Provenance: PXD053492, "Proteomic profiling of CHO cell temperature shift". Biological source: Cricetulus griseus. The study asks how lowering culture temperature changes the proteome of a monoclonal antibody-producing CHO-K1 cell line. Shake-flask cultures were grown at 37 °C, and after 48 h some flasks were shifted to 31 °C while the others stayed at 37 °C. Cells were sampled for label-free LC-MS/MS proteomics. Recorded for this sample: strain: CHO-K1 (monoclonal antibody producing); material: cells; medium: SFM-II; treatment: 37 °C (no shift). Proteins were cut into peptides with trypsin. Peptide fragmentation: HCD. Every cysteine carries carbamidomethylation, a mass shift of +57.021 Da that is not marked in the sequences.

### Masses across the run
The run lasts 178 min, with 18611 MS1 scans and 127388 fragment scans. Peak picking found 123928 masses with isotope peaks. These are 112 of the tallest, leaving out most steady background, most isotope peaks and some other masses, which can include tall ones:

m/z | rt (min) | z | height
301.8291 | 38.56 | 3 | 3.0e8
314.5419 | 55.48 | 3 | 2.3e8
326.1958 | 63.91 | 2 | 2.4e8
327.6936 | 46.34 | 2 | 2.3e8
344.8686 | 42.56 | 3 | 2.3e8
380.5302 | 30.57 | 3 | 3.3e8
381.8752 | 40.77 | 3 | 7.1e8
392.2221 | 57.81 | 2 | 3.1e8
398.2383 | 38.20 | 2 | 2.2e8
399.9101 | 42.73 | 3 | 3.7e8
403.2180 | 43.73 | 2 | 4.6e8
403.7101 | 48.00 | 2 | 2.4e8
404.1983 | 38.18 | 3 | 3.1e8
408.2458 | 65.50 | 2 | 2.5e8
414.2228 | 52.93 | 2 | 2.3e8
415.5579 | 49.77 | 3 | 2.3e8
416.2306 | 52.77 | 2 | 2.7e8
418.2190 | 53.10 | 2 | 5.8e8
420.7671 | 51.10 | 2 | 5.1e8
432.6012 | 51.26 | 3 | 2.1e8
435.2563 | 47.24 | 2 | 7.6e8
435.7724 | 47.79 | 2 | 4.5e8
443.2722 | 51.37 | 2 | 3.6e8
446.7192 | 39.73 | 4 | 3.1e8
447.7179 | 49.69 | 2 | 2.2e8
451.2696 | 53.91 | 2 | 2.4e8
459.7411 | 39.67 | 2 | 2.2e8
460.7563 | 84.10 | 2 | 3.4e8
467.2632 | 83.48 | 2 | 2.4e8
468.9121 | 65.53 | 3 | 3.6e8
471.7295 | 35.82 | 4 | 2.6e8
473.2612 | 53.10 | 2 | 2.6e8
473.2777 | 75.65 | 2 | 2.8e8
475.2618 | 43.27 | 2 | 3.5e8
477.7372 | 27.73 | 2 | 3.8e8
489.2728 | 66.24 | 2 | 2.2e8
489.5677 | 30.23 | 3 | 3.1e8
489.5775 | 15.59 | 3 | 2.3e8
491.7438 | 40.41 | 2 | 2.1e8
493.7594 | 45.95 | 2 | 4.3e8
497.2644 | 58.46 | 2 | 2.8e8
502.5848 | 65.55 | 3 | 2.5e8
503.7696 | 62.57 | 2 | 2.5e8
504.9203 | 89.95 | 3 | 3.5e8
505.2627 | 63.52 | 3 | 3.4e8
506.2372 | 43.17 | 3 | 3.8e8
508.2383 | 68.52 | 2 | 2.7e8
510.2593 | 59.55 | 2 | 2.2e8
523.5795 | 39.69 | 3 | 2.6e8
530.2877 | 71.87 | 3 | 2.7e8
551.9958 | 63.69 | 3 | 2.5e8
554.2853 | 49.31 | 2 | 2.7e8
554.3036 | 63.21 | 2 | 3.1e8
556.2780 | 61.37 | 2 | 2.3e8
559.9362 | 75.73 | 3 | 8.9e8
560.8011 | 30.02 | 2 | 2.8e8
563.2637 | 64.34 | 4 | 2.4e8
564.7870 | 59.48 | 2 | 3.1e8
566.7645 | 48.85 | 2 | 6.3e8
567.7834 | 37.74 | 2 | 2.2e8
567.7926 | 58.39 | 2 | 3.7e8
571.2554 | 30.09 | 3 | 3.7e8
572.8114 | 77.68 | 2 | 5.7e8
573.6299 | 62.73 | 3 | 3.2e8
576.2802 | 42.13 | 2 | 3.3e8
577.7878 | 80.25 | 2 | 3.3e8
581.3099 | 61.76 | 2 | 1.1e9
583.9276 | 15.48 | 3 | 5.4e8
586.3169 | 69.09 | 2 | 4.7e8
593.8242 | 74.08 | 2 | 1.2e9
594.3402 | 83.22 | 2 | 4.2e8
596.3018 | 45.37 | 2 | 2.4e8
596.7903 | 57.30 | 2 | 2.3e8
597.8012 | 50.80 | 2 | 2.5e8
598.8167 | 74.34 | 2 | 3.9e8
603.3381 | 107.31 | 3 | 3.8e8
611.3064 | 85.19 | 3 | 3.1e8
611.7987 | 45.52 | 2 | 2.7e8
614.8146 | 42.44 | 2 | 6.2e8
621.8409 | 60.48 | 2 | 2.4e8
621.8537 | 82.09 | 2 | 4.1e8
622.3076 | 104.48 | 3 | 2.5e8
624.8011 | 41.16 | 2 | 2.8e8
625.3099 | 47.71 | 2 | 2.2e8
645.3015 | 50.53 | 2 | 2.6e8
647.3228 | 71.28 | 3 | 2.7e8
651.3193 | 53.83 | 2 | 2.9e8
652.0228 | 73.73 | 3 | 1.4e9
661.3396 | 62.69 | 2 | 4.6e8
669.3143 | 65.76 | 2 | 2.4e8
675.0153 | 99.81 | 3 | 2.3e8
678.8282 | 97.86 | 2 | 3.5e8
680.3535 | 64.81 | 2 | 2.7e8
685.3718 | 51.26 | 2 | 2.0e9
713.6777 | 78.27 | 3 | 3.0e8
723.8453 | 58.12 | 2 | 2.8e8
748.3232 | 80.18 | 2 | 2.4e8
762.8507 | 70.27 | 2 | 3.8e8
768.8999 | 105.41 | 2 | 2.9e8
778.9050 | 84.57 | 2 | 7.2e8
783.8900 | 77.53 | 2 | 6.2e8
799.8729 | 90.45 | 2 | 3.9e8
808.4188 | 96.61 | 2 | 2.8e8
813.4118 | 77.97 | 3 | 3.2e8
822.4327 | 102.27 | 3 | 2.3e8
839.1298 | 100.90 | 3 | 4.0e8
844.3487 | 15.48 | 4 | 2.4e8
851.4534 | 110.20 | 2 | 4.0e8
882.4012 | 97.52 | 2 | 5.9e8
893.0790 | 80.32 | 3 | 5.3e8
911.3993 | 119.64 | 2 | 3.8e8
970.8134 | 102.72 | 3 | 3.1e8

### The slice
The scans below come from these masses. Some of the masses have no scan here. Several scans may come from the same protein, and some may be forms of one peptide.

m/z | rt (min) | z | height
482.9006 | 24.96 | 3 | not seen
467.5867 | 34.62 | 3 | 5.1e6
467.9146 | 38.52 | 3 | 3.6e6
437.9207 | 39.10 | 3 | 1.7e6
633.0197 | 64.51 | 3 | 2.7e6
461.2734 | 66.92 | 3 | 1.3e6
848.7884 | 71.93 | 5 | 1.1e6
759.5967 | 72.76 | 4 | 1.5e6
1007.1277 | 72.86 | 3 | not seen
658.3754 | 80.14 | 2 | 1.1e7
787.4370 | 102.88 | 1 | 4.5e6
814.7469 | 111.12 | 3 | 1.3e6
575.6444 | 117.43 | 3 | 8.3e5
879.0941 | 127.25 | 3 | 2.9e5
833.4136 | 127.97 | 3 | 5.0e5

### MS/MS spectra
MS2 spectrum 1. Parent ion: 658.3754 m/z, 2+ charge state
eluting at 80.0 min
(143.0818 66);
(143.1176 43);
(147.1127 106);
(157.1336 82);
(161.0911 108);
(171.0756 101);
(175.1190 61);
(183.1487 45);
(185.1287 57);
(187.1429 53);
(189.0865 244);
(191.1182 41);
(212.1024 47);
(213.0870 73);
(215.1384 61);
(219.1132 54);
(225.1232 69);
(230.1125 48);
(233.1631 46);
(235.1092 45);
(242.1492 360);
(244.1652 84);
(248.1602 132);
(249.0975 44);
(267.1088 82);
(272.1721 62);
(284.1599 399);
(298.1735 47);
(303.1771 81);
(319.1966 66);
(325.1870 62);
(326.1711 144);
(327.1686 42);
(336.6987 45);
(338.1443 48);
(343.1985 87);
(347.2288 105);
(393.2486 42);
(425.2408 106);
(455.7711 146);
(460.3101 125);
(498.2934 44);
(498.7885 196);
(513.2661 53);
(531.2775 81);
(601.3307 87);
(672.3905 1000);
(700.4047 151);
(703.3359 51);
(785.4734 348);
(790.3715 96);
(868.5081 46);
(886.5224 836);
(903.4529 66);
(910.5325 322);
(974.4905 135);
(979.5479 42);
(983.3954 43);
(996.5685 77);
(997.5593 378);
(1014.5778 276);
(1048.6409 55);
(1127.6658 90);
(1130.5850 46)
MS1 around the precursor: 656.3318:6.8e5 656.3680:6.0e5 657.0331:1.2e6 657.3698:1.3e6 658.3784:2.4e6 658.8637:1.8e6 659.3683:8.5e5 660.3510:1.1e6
Best candidate: STLQTLPDIVTK (confident)
From: Mitochondrial proton/calcium exchanger protein (Letm1, A0A9J7EYX3)
Ion assignments: 147.11 y1, 161.09 a2, 171.08 b2-H2O, 187.14 int. TL-CO, 189.09 b2, 212.10 int. QT-H2O, 213.09 int. PD, 215.14 int. TL, 230.11 int. QT, 242.15 int. LQ, 248.16 y2, 284.16 b3-H2O, 325.19 int. TLQ-H2O, 326.17 int. LPD, 336.70 y6++, 343.20 int. TLQ, 347.23 y3, 425.24 int. PDIV, 460.31 y4, 498.79 y9-H2O++, 513.27 b5-H2O, 531.28 b5, 672.39 y6, 785.47 y7, 868.51 y8-H2O, 886.52 y8, 996.57 y9-H2O, 997.56 y9-NH3, 1014.58 y9, 1127.67 y10

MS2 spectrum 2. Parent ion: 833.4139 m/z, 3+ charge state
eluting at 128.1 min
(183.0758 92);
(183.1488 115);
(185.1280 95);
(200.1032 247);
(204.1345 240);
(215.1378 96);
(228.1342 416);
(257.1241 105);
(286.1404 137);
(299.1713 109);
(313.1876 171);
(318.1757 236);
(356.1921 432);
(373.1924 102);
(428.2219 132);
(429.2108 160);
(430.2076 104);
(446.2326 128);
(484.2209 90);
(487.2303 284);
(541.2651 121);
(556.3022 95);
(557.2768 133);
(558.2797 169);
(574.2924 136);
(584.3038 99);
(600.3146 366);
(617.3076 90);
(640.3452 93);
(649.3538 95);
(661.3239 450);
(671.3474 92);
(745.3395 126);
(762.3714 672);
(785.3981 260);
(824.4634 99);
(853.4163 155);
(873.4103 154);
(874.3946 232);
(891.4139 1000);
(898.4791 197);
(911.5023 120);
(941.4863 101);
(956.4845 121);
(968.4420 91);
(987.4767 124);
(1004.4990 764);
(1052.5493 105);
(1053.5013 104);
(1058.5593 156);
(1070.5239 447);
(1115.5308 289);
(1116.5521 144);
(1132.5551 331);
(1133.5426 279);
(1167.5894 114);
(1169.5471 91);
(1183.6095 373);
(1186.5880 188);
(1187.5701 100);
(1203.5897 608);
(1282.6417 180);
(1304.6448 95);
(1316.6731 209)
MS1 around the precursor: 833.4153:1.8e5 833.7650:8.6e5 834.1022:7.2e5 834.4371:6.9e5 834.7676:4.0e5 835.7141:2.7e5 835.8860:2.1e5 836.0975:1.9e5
Best candidate: not identified

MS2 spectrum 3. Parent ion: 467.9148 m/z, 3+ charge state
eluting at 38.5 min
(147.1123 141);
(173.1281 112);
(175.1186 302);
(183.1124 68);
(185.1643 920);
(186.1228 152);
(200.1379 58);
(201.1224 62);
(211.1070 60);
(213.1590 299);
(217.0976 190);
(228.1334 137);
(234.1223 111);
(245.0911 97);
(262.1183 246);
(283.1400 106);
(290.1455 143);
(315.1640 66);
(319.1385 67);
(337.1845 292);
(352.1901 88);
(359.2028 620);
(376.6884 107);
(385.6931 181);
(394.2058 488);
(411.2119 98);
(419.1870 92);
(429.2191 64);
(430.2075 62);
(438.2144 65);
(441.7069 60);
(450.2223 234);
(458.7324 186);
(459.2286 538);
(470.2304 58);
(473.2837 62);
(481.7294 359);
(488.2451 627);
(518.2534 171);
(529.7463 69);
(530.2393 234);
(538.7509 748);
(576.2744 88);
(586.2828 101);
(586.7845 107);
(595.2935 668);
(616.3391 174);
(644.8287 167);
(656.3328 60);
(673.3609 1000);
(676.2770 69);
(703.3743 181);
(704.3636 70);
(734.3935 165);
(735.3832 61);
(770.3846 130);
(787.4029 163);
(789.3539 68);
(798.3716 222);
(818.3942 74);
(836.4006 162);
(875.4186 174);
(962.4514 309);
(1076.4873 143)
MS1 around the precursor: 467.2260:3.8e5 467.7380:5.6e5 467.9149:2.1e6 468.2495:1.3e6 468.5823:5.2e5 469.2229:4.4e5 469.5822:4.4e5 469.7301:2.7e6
Best candidate: LVINSGN[Deamidated]GKVEDR (confident)
From: CD44 antigen (CD44, P20944)
Ion assignments: 175.12 y1, 185.16 a2, 186.12 int. GK, 200.14 int. IN-CO, 213.16 b2, 228.13 int. IN, 290.15 y2, 315.16 y5-NH3++, 352.19 y6++, 419.19 y3, 438.21 y8++, 481.73 y9++, 518.25 y4, 529.75 y10-H2O++, 530.24 y10-NH3++, 538.75 y10++, 586.28 y11-H2O++, 586.78 y11-NH3++, 595.29 y11++, 644.83 y12++, 703.37 y6, 818.39 y7, 875.42 y8, 962.45 y9, 1076.49 y10

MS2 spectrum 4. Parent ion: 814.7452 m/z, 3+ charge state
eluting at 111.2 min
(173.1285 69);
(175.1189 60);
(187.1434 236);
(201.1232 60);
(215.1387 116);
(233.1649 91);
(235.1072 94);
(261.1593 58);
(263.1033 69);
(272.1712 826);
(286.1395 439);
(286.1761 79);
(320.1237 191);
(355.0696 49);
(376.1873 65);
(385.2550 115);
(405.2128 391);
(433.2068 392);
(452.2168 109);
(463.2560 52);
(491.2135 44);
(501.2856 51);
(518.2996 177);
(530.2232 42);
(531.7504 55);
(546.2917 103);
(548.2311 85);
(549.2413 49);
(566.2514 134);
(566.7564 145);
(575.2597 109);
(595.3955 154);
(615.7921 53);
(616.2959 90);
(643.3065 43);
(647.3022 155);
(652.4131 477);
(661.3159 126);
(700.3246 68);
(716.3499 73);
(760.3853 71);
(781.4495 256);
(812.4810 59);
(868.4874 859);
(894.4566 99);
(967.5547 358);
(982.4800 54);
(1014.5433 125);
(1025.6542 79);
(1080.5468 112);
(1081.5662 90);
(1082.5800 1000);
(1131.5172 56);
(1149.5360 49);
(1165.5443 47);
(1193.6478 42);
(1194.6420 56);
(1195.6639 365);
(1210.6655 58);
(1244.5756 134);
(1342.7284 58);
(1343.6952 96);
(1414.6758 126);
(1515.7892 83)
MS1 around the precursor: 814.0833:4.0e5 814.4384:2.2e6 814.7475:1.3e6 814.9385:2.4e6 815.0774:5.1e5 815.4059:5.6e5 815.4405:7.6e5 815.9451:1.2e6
Best candidate: LGPHESSPAGESVISVSELISAM[Oxidation]K selected as M+1 (possible)
From: Mitochondrial proton/calcium exchanger protein (Letm1, A0A9J7EYX3), if the peptide is right
Ion assignments: 452.22 y4, 531.75 b11++, 566.25 b12-H2O++, 566.76 b12-H2O++ 13C, 575.26 b12++, 615.79 b13-H2O++, 616.30 b13-H2O++ 13C, 894.46 y8, 1080.55 y10, 1131.52 b12-H2O, 1149.54 b12, 1193.65 y11, 1194.64 y11 13C

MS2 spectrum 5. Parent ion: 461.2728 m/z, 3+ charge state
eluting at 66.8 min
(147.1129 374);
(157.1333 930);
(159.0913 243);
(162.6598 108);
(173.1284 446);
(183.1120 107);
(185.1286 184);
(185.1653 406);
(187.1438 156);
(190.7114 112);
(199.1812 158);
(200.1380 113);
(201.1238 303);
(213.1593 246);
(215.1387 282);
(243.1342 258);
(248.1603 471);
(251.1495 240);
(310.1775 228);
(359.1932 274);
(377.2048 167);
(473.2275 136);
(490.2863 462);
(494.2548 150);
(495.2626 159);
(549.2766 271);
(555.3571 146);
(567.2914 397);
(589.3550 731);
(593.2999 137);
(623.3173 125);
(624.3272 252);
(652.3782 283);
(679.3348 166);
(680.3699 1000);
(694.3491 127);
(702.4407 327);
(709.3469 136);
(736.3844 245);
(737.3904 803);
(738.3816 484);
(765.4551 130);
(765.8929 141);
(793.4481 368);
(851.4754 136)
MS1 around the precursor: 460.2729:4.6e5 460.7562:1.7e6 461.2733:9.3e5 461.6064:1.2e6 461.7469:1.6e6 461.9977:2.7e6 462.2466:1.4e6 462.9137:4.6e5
Best candidate: ERPPSLLVIETK (confident)
From: U2 snRNP-associated SURP motif-containing protein (U2surp, A0A061I1F7)
Ion assignments: 147.11 y1, 248.16 y2, 359.19 y3-H2O, 377.20 y3, 490.29 y4, 549.28 b5-H2O, 567.29 b5, 589.36 y5, 652.38 a6, 680.37 b6, 702.44 y6, 793.45 b7

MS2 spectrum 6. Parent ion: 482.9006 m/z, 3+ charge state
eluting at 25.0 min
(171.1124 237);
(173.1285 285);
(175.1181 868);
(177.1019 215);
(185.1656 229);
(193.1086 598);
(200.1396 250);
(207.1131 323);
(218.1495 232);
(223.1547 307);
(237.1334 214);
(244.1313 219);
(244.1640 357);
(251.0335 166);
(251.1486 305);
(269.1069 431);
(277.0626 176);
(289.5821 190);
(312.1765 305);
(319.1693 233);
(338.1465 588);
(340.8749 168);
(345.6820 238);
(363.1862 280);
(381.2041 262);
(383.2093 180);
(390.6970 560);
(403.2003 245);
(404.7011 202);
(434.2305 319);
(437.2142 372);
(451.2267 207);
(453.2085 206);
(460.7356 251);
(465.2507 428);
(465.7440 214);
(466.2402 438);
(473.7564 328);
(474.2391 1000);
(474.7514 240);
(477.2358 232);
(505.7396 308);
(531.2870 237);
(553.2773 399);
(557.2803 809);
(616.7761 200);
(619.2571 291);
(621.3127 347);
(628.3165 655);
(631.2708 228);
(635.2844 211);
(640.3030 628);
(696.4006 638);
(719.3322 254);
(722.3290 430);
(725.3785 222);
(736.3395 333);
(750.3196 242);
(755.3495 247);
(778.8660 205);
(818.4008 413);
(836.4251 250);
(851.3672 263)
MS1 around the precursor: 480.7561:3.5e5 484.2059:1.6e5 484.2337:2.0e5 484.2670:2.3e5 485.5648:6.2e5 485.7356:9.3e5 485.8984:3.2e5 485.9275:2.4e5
Best candidate: AEHVPMGPAGSTHR (confident)
From: ARF GTPase-activating protein GIT1 (I79_013368, G3HRA3)
Ion assignments: 175.12 y1, 207.11 y3++, 312.18 y2, 338.15 b3, 363.19 y7++, 437.21 b4, 505.74 y10++, 557.28 y5, 628.32 y6, 722.33 b7, 725.38 y7

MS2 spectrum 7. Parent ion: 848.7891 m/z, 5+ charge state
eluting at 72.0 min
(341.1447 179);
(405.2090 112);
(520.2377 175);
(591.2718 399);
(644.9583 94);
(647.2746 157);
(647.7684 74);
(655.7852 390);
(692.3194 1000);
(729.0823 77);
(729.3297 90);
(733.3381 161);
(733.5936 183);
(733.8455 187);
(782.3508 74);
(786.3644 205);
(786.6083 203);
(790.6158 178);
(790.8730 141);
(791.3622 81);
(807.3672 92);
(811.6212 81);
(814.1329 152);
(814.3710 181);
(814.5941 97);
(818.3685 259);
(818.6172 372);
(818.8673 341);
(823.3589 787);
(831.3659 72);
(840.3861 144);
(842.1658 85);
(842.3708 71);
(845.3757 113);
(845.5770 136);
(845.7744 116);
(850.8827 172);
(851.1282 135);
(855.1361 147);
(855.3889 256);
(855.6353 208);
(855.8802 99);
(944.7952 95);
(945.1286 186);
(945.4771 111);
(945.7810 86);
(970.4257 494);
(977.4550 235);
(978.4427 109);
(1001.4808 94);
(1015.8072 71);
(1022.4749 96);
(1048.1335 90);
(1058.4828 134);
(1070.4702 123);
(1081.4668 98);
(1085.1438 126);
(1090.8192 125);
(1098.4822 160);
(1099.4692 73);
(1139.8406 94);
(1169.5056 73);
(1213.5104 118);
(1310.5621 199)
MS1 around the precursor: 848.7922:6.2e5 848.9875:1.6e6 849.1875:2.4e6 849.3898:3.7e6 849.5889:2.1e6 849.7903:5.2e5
Best candidate: KPS[Phospho]ELNGEASKSQEMVHLVNKEPSETPDQFMTADETR (unlikely); alternatively KPSELNGEAS[Phospho]KSQEMVHLVNKEPSETPDQFMTADETR (unlikely); alternatively KPSELNGEASKSQEMVHLVNKEPS[Phospho]ETPDQFMTADETR (unlikely); alternatively KPSELNGEASKS[Phospho]QEMVHLVNKEPSETPDQFMTADETR (unlikely)
Same sequence; the site is what is uncertain.
From: CD44 antigen (CD44, P20944), if the peptide is right
Ion assignments, taking the likeliest candidate: 341.14 int. PDQ, 405.21 y3, 520.24 y4, 591.27 y5, 644.96 b17+++, 647.27 y11-NH3++, 655.79 y11++, 692.32 y6, 823.36 y7, 845.38 precursor-NH3^5, 845.58 precursor-NH3^5 13C, 845.77 precursor-NH3^5 13C2, 970.43 y8, 977.46 b26+++, 1081.47 y9-NH3, 1098.48 y9, 1213.51 y10, 1310.56 y11

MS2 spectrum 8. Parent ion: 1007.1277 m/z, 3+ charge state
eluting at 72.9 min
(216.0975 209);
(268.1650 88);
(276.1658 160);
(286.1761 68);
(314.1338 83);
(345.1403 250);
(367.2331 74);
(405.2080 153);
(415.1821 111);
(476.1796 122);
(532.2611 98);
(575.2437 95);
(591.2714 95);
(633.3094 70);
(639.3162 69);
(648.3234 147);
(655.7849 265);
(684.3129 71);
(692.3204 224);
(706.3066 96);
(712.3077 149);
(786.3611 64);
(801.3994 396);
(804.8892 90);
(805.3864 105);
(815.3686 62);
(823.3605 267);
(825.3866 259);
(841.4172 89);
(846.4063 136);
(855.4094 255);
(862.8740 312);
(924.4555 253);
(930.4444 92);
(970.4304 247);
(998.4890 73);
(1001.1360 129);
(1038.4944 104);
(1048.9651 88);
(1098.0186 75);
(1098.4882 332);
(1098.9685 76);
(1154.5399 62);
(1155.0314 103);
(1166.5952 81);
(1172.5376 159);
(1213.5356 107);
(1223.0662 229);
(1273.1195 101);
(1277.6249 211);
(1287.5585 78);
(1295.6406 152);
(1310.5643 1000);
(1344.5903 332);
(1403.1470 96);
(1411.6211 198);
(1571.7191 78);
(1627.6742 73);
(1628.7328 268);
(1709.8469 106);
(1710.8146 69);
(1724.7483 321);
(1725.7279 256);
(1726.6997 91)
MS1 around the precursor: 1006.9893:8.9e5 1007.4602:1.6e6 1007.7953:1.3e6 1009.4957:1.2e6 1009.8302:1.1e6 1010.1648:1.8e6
Best candidate: SQEMVHLVNKEPSETPDQFMTADETR (confident)
From: CD44 antigen (CD44, P20944)
Ion assignments: 216.10 b2, 276.17 y2, 314.13 int. EPS, 345.14 b3, 405.21 y3, 415.18 int. PSET, 476.18 b4, 575.24 b5, 591.27 y5, 639.32 b11-H2O++, 648.32 b11++, 655.78 y11++, 684.31 a6, 692.32 y6, 706.31 y12++, 712.31 b6, 804.89 b14++, 805.39 b14++ 13C, 823.36 y7, 825.39 b7, 846.41 b15-H2O++, 855.41 b15++, 862.87 y15++, 924.46 b8, 970.43 y8, 1001.14 precursor-H2O+++, 1038.49 b9, 1098.49 y9, 1154.54 y20++, 1155.03 y20++ 13C, 1166.60 b10, 1223.07 y21++, 1277.62 b11-H2O, 1295.64 b11, 1310.56 y11, 1411.62 y12, 1627.67 y14, 1724.75 y15

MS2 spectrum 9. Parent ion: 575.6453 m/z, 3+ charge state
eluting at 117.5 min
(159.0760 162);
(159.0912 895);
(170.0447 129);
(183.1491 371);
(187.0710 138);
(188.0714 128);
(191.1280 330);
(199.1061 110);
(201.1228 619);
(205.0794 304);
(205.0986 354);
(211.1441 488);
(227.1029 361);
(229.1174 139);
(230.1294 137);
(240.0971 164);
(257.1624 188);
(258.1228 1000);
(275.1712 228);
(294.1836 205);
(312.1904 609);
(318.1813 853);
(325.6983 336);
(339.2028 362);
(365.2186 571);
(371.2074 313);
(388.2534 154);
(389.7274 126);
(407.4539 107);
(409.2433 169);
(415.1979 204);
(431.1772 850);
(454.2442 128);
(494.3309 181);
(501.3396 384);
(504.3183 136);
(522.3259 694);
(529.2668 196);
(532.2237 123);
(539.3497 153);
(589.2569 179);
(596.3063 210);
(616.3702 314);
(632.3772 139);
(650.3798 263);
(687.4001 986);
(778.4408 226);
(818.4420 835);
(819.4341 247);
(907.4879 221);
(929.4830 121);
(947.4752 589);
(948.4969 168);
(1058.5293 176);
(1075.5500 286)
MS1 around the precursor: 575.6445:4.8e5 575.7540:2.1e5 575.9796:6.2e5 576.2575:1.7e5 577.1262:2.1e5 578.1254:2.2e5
Best candidate: PLTPLQQEMADLLQK (confident)
From: Large ribosomal subunit protein mL46 (Mrpl46, A0A8C2LH65)
Ion assignments: 159.08 int. AD-CO, 183.15 a2, 187.07 int. AD, 199.11 int. TP, 201.12 int. DL-CO, 211.14 b2, 229.12 int. DL, 257.16 y2-H2O, 275.17 y2, 294.18 b3-H2O, 312.19 b3, 339.20 int. PLQ, 388.25 y3, 409.24 b4, 494.33 a5, 501.34 y4, 504.32 b5-H2O, 522.33 b5, 529.27 y9-H2O++, 596.31 int. PLQQE, 616.37 y5, 632.38 b6-H2O, 650.38 b6, 687.40 y6, 778.44 b7, 818.44 y7, 907.49 b8, 929.48 y8-H2O, 947.48 y8, 1058.53 y9-NH3, 1075.55 y9

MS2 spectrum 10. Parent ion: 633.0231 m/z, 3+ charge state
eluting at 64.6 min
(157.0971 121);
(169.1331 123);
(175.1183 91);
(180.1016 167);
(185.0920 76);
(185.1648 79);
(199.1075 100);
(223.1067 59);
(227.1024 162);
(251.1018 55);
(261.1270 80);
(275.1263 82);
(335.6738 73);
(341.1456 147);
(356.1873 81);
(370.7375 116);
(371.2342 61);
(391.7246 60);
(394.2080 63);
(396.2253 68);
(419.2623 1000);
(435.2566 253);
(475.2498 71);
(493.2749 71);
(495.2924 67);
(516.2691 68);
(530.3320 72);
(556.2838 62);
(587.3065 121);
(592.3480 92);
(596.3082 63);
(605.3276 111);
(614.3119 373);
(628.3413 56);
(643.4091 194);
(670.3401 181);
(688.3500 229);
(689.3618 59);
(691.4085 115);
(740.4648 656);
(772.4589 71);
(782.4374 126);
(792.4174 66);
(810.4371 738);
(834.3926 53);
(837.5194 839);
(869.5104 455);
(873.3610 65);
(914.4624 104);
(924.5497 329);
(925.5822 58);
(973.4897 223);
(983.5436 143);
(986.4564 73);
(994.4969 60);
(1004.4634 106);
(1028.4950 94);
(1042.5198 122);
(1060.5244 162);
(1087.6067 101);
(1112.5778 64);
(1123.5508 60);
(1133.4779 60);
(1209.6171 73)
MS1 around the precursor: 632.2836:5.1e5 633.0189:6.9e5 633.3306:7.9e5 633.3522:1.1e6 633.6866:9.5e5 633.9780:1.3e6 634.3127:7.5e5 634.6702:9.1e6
Best candidate: KLEEGGPVYSPPAQVVVK (probable)
From: Mitochondrial proton/calcium exchanger protein (Letm1, A0A9J7EYX3)
Ion assignments: 157.10 int. SP-CO, 185.09 int. SP, 223.11 int. YS-CO, 251.10 int. YS, 341.15 int. EGGP, 356.19 b7++, 370.74 y7++, 371.23 b3, 394.21 int. PPAQ, 396.23 int. PAQV, 419.26 y8++, 493.27 int. PPAQV, 495.29 int. PAQVV, 592.35 int. PPAQVV, 596.31 b6-H2O, 614.31 b6, 643.41 y6, 740.46 y7, 782.44 a8, 792.42 b8-H2O, 810.44 b8, 837.52 y8, 924.55 y9, 973.49 b9, 1042.52 b10-H2O, 1060.52 b10, 1087.61 y10

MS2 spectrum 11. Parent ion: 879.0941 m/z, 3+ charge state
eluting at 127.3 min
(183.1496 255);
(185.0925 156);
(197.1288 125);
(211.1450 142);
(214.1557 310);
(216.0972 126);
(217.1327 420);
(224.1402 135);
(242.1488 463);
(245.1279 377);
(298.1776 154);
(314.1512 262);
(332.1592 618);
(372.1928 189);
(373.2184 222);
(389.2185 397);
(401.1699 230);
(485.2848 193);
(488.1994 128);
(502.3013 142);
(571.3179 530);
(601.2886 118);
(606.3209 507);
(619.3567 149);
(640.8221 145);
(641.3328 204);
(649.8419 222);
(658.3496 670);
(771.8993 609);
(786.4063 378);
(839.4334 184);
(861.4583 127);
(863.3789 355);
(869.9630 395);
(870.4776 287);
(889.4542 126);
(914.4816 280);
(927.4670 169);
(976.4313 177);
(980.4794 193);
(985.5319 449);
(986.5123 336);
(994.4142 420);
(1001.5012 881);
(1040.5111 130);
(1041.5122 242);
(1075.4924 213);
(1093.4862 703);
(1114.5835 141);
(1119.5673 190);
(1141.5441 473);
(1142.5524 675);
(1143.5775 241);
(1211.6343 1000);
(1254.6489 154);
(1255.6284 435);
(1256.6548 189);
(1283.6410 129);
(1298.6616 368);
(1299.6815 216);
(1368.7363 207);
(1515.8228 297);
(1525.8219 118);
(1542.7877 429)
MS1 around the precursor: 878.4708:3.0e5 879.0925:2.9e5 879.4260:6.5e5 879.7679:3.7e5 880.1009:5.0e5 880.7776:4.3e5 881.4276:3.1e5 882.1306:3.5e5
Best candidate: SPSTDIFDMVPFSPISQQSPTPTR (confident)
From: PTB domain-containing engulfment adapter protein 1 (H671_2g5668, A0A061IF67)
Ion assignments: 183.15 int. PI-CO, 185.09 b2, 197.13 int. VP, 211.15 int. PI, 216.10 int. SQ, 217.13 int. PF-CO, 245.13 int. PF, 298.18 int. SPI, 314.15 int. PFS-H2O, 332.16 int. PFS, 373.22 y3, 488.20 b5, 571.32 y5, 601.29 b6, 606.32 y11++, 641.33 y6-NH3, 649.84 y12++, 658.35 y6, 771.90 y14++, 786.41 y7, 863.38 b8, 994.41 b9, 1001.50 y9, 1093.49 b10, 1114.58 y10, 1211.63 y11, 1298.66 y12, 1542.79 y14
Further peaks fit a co-eluting peptide: QLFLITNSPFSFVDK (2+), giving 242.15 b2, 389.22 b3, 502.30 b4, 839.43 y7, 1141.54 y10

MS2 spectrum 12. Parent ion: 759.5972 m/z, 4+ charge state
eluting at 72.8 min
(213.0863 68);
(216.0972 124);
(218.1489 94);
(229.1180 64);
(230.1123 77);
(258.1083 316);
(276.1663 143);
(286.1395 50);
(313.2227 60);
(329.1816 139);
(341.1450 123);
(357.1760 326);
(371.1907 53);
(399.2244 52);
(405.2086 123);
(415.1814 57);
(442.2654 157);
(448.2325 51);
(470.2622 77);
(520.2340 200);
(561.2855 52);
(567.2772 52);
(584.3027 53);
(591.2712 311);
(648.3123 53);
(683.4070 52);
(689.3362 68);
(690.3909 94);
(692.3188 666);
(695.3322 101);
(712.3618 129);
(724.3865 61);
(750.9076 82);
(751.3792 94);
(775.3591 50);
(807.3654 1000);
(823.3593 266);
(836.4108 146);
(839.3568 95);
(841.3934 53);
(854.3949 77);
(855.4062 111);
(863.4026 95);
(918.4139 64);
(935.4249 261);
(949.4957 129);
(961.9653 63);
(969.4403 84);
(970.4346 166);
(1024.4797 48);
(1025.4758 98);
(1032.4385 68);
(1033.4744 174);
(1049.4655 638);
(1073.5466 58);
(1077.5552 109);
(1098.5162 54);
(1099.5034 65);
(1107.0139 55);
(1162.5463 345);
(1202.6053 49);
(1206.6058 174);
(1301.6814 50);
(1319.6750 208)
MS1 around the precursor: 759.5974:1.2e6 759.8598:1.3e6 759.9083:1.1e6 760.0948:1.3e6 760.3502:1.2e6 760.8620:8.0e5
Relative to scan 8, this peptide measures about 16.00 Da heavier. The peaks in common include scan 8's b2, y2, y3, y5, y6, y7 and y8. Shifted by that mass, divided by the ion's charge: scan 8's b7 to 841.39, b15++ to 863.40.
Best candidate: SQEM[Oxidation]VHLVNKEPSETPDQFMTADETR (probable)
From: CD44 antigen (CD44, P20944)
Ion assignments: 216.10 b2, 276.17 y2, 341.15 int. PDQ, 405.21 y3, 415.18 int. PSET, 520.23 y4, 591.27 y5, 692.32 y6, 823.36 y7, 841.39 b7, 854.39 b15-H2O++, 863.40 b15++, 969.44 b17++, 970.43 y8, 1024.48 b18-H2O++, 1033.47 b18++, 1107.01 b19++
Further peaks fit a co-eluting peptide: AGEVINQPMMMAAR (2+), giving 258.11 b3, 357.18 b4, 448.23 y4, 470.26 b5, 584.30 b6, 712.36 b7, 807.37 y7, 935.42 y8, 1049.47 y9, 1162.55 y10

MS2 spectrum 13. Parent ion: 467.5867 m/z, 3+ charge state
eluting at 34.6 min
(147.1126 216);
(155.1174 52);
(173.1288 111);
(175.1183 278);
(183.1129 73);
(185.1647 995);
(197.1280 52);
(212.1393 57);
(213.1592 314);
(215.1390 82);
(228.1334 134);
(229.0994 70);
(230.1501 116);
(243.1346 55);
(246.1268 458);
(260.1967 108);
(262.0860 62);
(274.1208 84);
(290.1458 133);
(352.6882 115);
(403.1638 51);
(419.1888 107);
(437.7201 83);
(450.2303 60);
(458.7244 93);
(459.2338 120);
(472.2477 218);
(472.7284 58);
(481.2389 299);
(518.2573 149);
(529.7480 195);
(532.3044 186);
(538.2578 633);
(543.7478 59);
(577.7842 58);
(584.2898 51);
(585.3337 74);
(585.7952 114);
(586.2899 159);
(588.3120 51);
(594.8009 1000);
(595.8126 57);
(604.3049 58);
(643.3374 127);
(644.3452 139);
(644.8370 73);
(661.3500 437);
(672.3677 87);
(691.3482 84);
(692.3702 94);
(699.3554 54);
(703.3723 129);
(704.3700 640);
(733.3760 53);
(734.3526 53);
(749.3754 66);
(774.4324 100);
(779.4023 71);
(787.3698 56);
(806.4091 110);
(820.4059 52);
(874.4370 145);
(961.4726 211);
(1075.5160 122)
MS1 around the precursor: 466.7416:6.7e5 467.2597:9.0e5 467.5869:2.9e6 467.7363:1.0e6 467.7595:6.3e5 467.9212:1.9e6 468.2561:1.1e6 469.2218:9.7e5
Compared with scan 3, this peptide measures about 0.98 Da lighter. Shared peaks include scan 3's b2, y1, y2, y3, y4 and y6. Moved by the same mass, divided by the ion's charge: that scan's y8 to 874.44, y8++ to 437.72, y9 to 961.47, y9++ to 481.24, y10 to 1075.52.
Best candidate: LVINSGNGKVEDR (confident)
From: CD44 antigen (CD44, P20944)
Ion assignments: 175.12 y1, 185.16 a2, 213.16 b2, 228.13 int. IN, 290.15 y2, 419.19 y3, 437.72 y8++, 472.73 y9-NH3++, 481.24 y9++, 518.26 y4, 529.75 y10-NH3++, 538.26 y10++, 585.80 y11-H2O++, 586.29 y11-NH3++, 594.80 y11++, 703.37 y6, 874.44 y8, 961.47 y9, 1075.52 y10

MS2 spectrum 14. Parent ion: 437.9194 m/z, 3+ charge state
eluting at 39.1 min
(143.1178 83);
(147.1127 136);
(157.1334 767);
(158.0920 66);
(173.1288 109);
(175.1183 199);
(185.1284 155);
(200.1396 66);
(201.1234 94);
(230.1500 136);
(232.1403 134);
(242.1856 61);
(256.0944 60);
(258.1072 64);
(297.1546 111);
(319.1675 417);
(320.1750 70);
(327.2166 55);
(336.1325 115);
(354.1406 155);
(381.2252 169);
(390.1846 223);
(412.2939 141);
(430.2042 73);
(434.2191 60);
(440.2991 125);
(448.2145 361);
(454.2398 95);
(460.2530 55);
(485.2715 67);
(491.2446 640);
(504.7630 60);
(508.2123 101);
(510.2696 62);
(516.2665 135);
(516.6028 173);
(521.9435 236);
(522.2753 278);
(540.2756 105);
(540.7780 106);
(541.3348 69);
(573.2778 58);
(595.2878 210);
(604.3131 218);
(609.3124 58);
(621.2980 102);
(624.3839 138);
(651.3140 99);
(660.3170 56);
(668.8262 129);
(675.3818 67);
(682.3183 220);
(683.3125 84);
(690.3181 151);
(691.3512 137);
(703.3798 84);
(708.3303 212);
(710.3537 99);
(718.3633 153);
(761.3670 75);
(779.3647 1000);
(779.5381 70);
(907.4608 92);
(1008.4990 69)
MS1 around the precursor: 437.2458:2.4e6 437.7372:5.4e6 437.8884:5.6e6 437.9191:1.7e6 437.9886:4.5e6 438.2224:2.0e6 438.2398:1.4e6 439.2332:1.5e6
Best candidate: RAVIPSHLAYGK (probable)
From: peptidylprolyl isomerase (Fkbp11, G3I6J6)
Ion assignments: 147.11 y1, 327.22 b3, 381.23 b7++, 440.30 b4, 624.38 b6
Further peaks fit a co-eluting peptide: AIKVEQATKPSFESGR (4+), giving 175.12 y1, 185.13 b2, 232.14 y2, 412.29 b4, 448.21 y4, 541.33 b5, 595.29 y5, 682.32 y6, 779.36 y7, 907.46 y8

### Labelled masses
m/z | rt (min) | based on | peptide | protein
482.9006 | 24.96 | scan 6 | AEHVPMGPAGSTHR | ARF GTPase-activating protein GIT1 (G3HRA3)
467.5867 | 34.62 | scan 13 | LVINSGNGKVEDR | CD44
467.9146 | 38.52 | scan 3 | LVINSGN[Deamidated]GKVEDR | CD44
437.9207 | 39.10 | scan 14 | RAVIPSHLAYGK | Fkbp11
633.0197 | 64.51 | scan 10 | KLEEGGPVYSPPAQVVVK | Letm1
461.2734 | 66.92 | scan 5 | ERPPSLLVIETK | U2surp
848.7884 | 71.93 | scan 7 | KPS[Phospho]ELNGEASKSQEMVHLVNKEPSETPDQFMTADETR (only a guess) | CD44, if the peptide is right
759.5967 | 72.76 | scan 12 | SQEM[Oxidation]VHLVNKEPSETPDQFMTADETR | CD44
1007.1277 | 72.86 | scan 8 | SQEMVHLVNKEPSETPDQFMTADETR | CD44
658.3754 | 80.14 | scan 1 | STLQTLPDIVTK | Letm1
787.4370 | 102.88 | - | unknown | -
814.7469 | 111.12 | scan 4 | LGPHESSPAGESVISVSELISAM[Oxidation]K selected as M+1 (only a guess) | Letm1, if the peptide is right
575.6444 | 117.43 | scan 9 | PLTPLQQEMADLLQK | Mrpl46
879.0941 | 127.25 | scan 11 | SPSTDIFDMVPFSPISQQSPTPTR | PTB domain-containing engulfment adapter protein 1 (A0A061IF67)
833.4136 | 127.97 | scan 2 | unknown | -

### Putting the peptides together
- Scans 1 and 10: 2 peptides of Mitochondrial proton/calcium exchanger protein (Letm1, A0A9J7EYX3). These scans cover residues 277-294 and 579-590 of its 883 residues. Scan 4 may belong here too.
- Scans 3, 8, 12 and 13: 2 peptides of CD44 antigen (CD44, P20944). These scans cover residues 302-314 and 326-351 of its 362 residues. Scan 7 may belong here too.